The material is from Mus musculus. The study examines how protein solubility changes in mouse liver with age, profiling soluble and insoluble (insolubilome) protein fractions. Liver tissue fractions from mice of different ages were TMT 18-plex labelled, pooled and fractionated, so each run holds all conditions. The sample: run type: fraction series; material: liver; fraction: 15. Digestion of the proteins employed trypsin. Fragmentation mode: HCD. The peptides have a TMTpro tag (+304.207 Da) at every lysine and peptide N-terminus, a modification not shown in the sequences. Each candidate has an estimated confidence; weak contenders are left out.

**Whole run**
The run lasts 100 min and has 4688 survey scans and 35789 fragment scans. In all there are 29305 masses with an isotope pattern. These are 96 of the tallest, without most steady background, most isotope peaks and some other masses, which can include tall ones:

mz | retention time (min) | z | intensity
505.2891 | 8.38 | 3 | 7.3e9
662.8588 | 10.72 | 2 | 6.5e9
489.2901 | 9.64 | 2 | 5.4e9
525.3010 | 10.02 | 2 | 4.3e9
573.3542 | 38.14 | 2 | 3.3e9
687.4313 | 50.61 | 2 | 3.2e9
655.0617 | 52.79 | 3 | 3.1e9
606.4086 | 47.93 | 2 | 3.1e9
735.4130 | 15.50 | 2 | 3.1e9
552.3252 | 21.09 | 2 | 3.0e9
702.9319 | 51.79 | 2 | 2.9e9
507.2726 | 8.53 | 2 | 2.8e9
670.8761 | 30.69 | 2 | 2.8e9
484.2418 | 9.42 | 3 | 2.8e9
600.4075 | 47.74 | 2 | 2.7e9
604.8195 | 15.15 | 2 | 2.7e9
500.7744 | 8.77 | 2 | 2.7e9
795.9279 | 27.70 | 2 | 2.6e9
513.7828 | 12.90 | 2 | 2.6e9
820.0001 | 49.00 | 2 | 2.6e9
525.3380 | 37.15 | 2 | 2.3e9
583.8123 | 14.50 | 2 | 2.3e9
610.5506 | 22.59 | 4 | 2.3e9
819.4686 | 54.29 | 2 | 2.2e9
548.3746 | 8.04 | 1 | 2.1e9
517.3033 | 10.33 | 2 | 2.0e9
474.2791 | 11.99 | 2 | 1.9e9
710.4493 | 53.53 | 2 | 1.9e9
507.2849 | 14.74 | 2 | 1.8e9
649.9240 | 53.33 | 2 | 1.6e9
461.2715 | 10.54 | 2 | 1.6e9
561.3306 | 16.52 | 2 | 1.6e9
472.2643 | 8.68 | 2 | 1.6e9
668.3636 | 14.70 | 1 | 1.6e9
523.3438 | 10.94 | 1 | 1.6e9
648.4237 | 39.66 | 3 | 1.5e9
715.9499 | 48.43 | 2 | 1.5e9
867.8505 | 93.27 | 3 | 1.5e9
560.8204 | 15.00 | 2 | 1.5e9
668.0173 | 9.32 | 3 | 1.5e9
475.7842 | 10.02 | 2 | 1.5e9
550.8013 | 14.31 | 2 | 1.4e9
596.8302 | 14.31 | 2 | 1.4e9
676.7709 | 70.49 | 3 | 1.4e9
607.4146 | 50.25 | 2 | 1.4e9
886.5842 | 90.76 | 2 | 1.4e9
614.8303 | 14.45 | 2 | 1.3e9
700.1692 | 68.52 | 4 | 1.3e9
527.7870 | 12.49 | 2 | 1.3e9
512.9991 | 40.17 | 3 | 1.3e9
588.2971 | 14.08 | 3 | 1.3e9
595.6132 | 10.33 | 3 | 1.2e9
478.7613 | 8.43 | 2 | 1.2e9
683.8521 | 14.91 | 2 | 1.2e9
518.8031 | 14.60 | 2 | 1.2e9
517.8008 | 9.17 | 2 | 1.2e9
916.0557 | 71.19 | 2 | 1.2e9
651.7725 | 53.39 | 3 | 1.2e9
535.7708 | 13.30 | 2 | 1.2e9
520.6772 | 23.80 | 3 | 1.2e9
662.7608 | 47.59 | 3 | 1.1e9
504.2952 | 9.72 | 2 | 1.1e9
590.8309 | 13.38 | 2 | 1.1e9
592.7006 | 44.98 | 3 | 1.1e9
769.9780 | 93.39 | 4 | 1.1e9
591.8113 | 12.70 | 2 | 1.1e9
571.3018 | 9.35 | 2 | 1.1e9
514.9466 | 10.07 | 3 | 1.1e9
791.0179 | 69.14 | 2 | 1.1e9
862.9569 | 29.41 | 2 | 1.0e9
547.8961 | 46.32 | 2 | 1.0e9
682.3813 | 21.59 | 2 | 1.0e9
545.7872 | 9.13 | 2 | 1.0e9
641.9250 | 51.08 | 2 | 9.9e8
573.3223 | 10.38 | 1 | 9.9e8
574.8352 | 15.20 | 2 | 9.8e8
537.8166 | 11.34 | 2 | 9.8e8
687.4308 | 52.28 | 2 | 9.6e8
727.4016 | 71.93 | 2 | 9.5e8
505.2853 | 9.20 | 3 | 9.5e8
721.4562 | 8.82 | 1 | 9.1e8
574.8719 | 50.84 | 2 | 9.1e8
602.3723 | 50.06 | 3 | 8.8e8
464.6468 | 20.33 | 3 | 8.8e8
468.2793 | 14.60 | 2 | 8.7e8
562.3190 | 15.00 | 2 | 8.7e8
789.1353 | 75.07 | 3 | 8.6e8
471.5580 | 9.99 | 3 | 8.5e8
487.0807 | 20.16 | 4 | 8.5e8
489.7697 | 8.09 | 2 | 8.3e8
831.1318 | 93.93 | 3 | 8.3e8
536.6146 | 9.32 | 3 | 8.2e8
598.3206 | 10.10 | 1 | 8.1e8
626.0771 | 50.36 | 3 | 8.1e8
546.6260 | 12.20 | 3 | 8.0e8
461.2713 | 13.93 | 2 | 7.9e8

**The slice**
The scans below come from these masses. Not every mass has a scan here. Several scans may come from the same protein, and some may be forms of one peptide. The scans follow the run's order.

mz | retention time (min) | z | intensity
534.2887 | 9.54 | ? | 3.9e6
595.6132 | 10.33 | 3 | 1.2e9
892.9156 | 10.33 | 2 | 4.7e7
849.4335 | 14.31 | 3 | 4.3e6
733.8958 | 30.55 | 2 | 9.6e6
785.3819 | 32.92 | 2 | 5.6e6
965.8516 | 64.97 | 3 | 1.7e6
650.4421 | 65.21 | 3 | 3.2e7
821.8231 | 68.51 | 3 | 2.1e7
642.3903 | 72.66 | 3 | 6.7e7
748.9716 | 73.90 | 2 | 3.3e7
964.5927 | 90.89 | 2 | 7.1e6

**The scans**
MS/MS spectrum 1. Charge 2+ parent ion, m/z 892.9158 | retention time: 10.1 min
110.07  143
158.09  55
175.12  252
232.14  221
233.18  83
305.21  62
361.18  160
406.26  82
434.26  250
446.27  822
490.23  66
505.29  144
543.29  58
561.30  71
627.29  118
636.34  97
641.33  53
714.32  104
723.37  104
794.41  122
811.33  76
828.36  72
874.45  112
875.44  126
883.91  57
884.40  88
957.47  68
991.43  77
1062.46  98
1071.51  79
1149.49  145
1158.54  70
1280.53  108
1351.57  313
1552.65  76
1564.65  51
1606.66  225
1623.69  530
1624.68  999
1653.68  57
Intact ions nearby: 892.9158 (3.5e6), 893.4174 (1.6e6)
Proposed peptide: EAMSAYNSHEEGR (confidence 0.99)
From: Glycogen debranching enzyme (Agl, F8VPN4)
Ion assignments:
mz,ion
1351.57,y12+
175.12,y1+
434.26,b1+
232.14,y2+
361.18,y3+
1149.49,y10+
505.29,b2+
110.07,imm(H)
794.41,b5+
627.29,y5+
1280.53,y11+
714.32,y6+
723.37,b4+
1062.46,y9+
636.34,b3+
884.40,parent-NH3++
406.26,a1+
1071.51,b7+
991.43,y8+
811.33,y7-NH3+
828.36,y7+
1158.54,b8+
957.47,b6+
490.23,y4+
305.21,intact tag
883.91,parent-H2O++
158.09,y1-NH3+

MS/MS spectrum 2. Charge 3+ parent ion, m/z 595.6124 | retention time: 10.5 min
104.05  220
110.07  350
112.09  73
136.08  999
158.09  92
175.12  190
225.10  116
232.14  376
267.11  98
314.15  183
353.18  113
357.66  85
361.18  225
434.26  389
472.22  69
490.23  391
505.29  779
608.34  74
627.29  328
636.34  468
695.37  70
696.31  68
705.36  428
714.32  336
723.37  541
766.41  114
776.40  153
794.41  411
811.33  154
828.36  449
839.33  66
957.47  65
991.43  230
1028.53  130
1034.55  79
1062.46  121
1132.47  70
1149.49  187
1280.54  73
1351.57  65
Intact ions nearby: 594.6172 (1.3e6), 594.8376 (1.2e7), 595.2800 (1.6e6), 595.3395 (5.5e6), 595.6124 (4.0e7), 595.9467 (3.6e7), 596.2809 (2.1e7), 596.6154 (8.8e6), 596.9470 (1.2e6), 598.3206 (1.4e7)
The same neutral mass as scan 1, in a different charge state and at about the same time. Shared peaks include that scan's y5+, y6+, y7+, y8+, y9+, y10+, y11+ and y12+.
Proposed peptide: EAMSAYNSHEEGR (confidence 0.99)
From: Glycogen debranching enzyme (Agl, F8VPN4)
Ion assignments:
mz,ion
136.08,imm(Y)
505.29,b2+
723.37,b4+
636.34,b3+
828.36,y7+
705.36,b4-H2O+
794.41,b5+
490.23,y4+
434.26,b1+
232.14,y2+
110.07,imm(H)
714.32,y6+
627.29,y5+
991.43,y8+
361.18,y3+
104.05,imm(M)
175.12,y1+
1149.49,y10+
314.15,y5++
811.33,y7-NH3+
776.40,b5-H2O+
1062.46,y9+
225.10,internal SH
766.41,a5+
267.11,internal HE
158.09,y1-NH3+
357.66,y6++
608.34,a3+
112.09,imm(R-NH3)
1280.54,y11+
695.37,a4+
1132.47,y10-NH3+
472.22,y4-H2O+
696.31,y6-H2O+
1351.57,y12+
957.47,b6+

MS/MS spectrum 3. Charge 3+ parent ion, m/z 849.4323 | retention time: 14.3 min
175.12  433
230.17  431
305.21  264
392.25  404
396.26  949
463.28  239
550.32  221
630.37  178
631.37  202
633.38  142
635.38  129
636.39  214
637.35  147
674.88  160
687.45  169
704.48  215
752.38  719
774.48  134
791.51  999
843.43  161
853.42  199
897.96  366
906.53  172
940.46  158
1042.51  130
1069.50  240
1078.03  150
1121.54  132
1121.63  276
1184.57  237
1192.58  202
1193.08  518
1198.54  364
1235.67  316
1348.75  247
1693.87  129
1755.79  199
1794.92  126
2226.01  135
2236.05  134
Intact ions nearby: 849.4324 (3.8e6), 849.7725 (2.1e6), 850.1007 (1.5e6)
Proposed peptide: SASSDTSEELNSQDSPKR (confidence 0.99)
From: Na(+)/H(+) exchange regulatory cofactor NHE-RF1 (Nherf1, P70441)
Ion assignments:
mz,ion
791.51,y4+
396.26,y4++
752.38,b5+
175.12,y1+
392.25,b1+
897.96,y13++
1198.54,b9+
1235.67,y8+
1121.63,y7+
305.21,intact tag
1348.75,y9+
1069.50,b8+
463.28,b2+
550.32,b3+
704.48,y3+
1755.79,b14+
853.42,b6+
906.53,y5+
687.45,y3-NH3+
843.43,parent-H2O+++
674.88,y9++
940.46,b7+
1078.03,y17++
637.35,b4+
774.48,y4-NH3+
1042.51,y16++
1693.87,y12+
1794.92,y13+

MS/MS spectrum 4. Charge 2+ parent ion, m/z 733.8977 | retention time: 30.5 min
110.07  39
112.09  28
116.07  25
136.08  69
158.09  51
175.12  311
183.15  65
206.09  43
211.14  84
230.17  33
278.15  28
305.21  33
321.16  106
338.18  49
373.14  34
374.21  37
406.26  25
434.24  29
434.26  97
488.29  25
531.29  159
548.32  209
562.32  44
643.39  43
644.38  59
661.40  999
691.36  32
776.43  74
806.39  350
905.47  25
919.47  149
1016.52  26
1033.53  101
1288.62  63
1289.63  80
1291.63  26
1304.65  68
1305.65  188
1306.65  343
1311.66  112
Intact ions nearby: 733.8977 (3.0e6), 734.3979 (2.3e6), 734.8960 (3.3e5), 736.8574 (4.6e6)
Proposed peptide: EQEDLPLYR (confidence 0.99)
From: InaD-like protein (Patj, Q63ZW7)
Ion assignments:
mz,ion
661.40,y5+
806.39,b4+
175.12,y1+
548.32,y4+
531.29,y4-NH3+
919.47,b5+
321.16,y2-NH3+
1033.53,y8+
434.26,b1+
211.14,internal LP
776.43,y6+
136.08,imm(Y)
183.15,internal LP-CO
644.38,y5-NH3+
158.09,y1-NH3+
338.18,y2+
562.32,b2+
374.21,internal PLY
373.14,internal QED
305.21,intact tag
691.36,b3+
434.24,y3-NH3+
112.09,imm(R-NH3)
1016.52,b6+
406.26,a1+
905.47,y7+

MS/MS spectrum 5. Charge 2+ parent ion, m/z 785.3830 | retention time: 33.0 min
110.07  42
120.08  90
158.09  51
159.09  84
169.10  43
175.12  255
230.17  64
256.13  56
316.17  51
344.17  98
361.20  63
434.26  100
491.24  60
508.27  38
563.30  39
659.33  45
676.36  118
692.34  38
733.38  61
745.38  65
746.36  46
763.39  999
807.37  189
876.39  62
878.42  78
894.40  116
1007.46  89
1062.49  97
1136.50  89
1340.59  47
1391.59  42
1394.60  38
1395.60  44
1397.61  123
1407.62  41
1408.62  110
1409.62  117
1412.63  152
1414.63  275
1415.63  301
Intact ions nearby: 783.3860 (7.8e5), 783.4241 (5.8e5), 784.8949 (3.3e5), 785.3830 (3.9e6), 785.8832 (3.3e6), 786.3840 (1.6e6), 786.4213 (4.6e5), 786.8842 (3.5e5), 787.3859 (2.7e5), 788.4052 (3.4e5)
Proposed peptide: EEEDSPAFWR (confidence 0.99)
From: Bis(5'-adenosyl)-triphosphatase (Fhit, O89106)
Ion assignments:
mz,ion
763.39,y6+
175.12,y1+
807.37,b4+
676.36,y5+
894.40,b5+
434.26,b1+
344.17,y2-NH3+
1062.49,b7+
120.08,imm(F)
1136.50,y9+
1007.46,y8+
159.09,imm(W)
878.42,y7+
745.38,y6-H2O+
361.20,y2+
876.39,b5-H2O+
491.24,y3-NH3+
256.13,internal SPA
316.17,internal PAF
158.09,y1-NH3+
746.36,y6-NH3+
659.33,y5-NH3+
169.10,internal PA
563.30,b2+
508.27,y3+
692.34,b3+

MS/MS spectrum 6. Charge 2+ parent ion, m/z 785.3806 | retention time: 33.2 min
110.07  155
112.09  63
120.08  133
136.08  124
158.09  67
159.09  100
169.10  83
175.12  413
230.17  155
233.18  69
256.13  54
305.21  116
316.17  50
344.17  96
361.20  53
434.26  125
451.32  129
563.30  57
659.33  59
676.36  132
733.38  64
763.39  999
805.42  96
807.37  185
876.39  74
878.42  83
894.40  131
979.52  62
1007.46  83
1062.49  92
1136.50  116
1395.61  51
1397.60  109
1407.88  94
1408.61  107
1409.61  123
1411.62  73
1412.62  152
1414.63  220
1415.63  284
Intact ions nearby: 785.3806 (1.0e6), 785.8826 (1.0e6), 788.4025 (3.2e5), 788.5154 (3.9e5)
The same precursor as scan 5 and at about the same time. Recurring here: scan 5's b7+, y1+, y2+, y5+, y6+, y7+, y8+ and y9+.
Proposed peptide: EEEDSPAFWR (confidence 0.99)
From: Bis(5'-adenosyl)-triphosphatase (Fhit, O89106)
Ion assignments:
mz,ion
763.39,y6+
175.12,y1+
807.37,b4+
120.08,imm(F)
676.36,y5+
894.40,b5+
434.26,b1+
305.21,intact tag
1136.50,y9+
159.09,imm(W)
344.17,y2-NH3+
1062.49,b7+
878.42,y7+
1007.46,y8+
169.10,internal PA
876.39,b5-H2O+
158.09,y1-NH3+
112.09,imm(R-NH3)
659.33,y5-NH3+
563.30,b2+
256.13,internal SPA
361.20,y2+
316.17,internal PAF

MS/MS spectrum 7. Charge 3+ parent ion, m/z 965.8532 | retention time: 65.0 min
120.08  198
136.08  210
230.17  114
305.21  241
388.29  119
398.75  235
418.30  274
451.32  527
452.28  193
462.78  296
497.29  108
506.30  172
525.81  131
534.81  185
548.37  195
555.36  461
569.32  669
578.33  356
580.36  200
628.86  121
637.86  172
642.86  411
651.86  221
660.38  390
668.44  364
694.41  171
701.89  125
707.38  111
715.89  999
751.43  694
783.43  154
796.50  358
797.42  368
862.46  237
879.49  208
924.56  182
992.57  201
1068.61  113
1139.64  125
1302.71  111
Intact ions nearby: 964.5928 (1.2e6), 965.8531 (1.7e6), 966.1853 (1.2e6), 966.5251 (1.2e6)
Proposed peptide: LHLQQSGSFQYYFLQGNEK (confidence 0.99)
From: Glycogen debranching enzyme (Agl, F8VPN4)
Ion assignments:
mz,ion
715.89,b10++
751.43,y4+
569.32,b8-H2O++
451.32,y1+
555.36,b2+
642.86,b9-H2O++
797.42,b11++
668.44,b3+
796.50,b4+
578.33,b8++
462.78,b5++
418.30,b1+
305.21,intact tag
862.46,y5-NH3+
398.75,b4++
651.86,b9++
136.08,imm(Y)
879.49,y5+
992.57,y6+
580.36,y2+
120.08,imm(F)
534.81,b7++
924.56,b5+
506.30,b6++
694.41,y3+
525.81,b7-H2O++
1139.64,y7+
1068.61,b7+
1302.71,b9+
707.38,b10-NH3++
497.29,b6-H2O++

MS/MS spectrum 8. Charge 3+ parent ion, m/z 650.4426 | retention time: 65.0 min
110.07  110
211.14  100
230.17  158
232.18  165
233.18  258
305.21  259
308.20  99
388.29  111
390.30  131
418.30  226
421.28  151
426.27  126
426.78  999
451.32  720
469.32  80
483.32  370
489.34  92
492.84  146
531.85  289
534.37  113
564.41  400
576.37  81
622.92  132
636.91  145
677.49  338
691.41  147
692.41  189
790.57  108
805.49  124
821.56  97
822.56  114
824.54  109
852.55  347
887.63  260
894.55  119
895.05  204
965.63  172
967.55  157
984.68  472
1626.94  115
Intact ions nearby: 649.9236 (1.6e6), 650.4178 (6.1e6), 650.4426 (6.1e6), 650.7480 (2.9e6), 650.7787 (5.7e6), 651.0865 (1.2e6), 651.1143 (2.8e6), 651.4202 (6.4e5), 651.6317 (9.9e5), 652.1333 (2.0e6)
Proposed peptide: KDLPPLLLK (confidence 0.99)
From: RNA cytidine acetyltransferase (Nat10, Q8K224)
Ion assignments:
mz,ion
426.78,b2++
451.32,y1+
984.68,y6+
564.41,y2+
483.32,b3++
852.55,b2+
677.49,y3+
531.85,b4++
887.63,y5+
305.21,intact tag
965.63,b3+
421.28,internal LPPL
492.84,y6++
636.91,b6++
534.37,internal PPLLL
790.57,y4+
211.14,internal LP
308.20,internal LPP

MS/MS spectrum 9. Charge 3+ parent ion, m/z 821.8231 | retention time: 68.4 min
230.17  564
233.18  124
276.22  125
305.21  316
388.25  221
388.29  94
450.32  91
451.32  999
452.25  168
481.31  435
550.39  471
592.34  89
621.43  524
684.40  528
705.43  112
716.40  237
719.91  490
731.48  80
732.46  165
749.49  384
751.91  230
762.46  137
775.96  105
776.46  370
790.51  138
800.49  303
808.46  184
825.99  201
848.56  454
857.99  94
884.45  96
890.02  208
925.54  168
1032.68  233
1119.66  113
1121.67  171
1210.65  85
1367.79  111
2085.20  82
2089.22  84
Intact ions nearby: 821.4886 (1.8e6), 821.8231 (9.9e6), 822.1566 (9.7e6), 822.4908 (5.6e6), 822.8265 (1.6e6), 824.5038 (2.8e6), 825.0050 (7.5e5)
Proposed peptide: M(ox)FGIDKDAIVQAVK (confidence 0.99)
From: Transketolase (Tkt, P40142)
Ion assignments:
mz,ion
451.32,y1+
621.43,y3+
550.39,y2+
848.56,y5+
749.49,y4+
305.21,intact tag
800.49,parent-CH4SO+++
716.40,b7++
1032.68,y7+
751.91,b8++
808.46,b9++
452.25,b1+
732.46,y4-NH3+
790.51,y9++
705.43,b4-CH4SO+
1367.79,b7-CH4SO+
884.45,b5+
857.99,b10++
592.34,b3-CH4SO+
731.48,y4-H2O+

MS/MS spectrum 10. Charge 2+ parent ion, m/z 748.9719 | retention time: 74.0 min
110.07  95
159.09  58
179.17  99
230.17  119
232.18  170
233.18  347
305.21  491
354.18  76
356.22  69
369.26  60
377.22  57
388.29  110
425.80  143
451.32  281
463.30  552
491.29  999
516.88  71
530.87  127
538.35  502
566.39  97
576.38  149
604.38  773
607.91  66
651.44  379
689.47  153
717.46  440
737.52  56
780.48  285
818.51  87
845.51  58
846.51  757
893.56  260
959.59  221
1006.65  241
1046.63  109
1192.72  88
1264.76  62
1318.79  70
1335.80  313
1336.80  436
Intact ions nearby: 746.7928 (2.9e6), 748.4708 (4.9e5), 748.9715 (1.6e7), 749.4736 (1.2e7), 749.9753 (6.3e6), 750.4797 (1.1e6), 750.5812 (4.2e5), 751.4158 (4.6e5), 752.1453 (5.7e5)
Proposed peptide: WLLELSK (confidence 0.99)
From: Glycogen debranching enzyme (Agl, F8VPN4)
Ion assignments:
mz,ion
491.29,b1+
604.38,b2+
846.51,b4+
463.30,a1+
538.35,y2+
305.21,intact tag
717.46,b3+
651.44,y3+
780.48,y4+
451.32,y1+
893.56,y5+
1006.65,y6+
959.59,b5+
689.47,a3+
576.38,a2+
1046.63,b6+
818.51,a4+
356.22,internal LLE
159.09,imm(W)

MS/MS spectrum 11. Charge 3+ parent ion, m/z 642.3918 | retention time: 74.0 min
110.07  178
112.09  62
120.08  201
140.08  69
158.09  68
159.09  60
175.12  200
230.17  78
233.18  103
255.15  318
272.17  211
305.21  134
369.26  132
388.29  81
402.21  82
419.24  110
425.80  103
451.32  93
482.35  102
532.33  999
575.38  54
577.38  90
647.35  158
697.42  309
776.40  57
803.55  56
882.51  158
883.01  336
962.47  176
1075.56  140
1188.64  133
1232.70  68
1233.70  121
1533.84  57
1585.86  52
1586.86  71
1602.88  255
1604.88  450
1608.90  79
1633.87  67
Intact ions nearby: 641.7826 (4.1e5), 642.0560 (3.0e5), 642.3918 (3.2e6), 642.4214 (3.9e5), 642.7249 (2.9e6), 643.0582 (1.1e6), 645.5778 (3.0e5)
Proposed peptide: KIIWEDIFPR (confidence 0.99)
From: Glycogen debranching enzyme (Agl, F8VPN4)
Ion assignments:
mz,ion
532.33,y4+
255.15,y2-NH3+
697.42,b6++
272.17,y2+
120.08,imm(F)
175.12,y1+
962.47,y7+
647.35,y5+
1075.56,y8+
305.21,intact tag
1188.64,y9+
369.26,b1++
419.24,y3+
425.80,b2++
482.35,b3++
402.21,y3-NH3+
158.09,y1-NH3+
112.09,imm(R-NH3)
159.09,imm(W)
776.40,y6+
575.38,b4++

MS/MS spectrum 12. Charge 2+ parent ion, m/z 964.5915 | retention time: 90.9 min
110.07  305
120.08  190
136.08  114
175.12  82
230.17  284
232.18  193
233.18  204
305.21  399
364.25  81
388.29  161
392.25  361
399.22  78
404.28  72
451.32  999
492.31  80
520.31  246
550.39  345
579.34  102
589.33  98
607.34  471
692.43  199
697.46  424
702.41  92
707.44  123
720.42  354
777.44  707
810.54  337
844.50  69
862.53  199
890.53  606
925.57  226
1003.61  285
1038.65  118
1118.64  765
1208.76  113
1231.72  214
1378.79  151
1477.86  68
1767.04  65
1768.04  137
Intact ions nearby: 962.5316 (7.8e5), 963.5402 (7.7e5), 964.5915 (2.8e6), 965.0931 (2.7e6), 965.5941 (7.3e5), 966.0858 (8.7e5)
Proposed peptide: SQSLGLIDIFVK (confidence 0.99)
From: InaD-like protein (Patj, Q63ZW7)
Ion assignments:
mz,ion
451.32,y1+
1118.64,b8+
777.44,b5+
890.53,b6+
607.34,b3+
697.46,y3+
305.21,intact tag
392.25,b1+
720.42,b4+
550.39,y2+
810.54,y4+
1003.61,b7+
520.31,b2+
925.57,y5+
1231.72,b9+
692.43,a4+
862.53,a6+
120.08,imm(F)
1378.79,b10+
1038.65,y6+
1208.76,y8+
579.34,a3+
589.33,b3-H2O+
702.41,b4-H2O+
364.25,a1+
492.31,a2+
399.22,internal GLID
1477.86,b11+

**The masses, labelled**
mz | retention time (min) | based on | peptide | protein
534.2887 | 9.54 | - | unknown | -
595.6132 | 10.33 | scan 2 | EAMSAYNSHEEGR | Agl
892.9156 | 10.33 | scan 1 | EAMSAYNSHEEGR | Agl
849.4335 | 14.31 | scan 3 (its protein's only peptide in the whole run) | SASSDTSEELNSQDSPKR | Nherf1 (rests on one peptide)
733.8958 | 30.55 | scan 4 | EQEDLPLYR | Patj
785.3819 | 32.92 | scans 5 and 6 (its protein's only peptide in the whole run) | EEEDSPAFWR | Fhit (rests on one peptide)
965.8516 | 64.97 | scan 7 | LHLQQSGSFQYYFLQGNEK | Agl
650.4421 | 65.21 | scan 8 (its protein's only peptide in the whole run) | KDLPPLLLK | Nat10 (rests on one peptide)
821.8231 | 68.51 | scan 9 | M(ox)FGIDKDAIVQAVK | Tkt
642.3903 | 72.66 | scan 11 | KIIWEDIFPR | Agl
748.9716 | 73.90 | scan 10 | WLLELSK | Agl
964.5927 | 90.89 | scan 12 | SQSLGLIDIFVK | Patj

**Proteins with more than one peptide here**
- Scans 1, 2, 7, 10 and 11: 4 peptides of Glycogen debranching enzyme (Agl, F8VPN4). These scans cover residues 83-101, 286-295, 579-591 and 1296-1302 of its 1532 residues.
- Scans 4 and 12: 2 peptides of InaD-like protein (Patj, Q63ZW7). These scans cover residues 154-165 and 1016-1024 of its 1834 residues.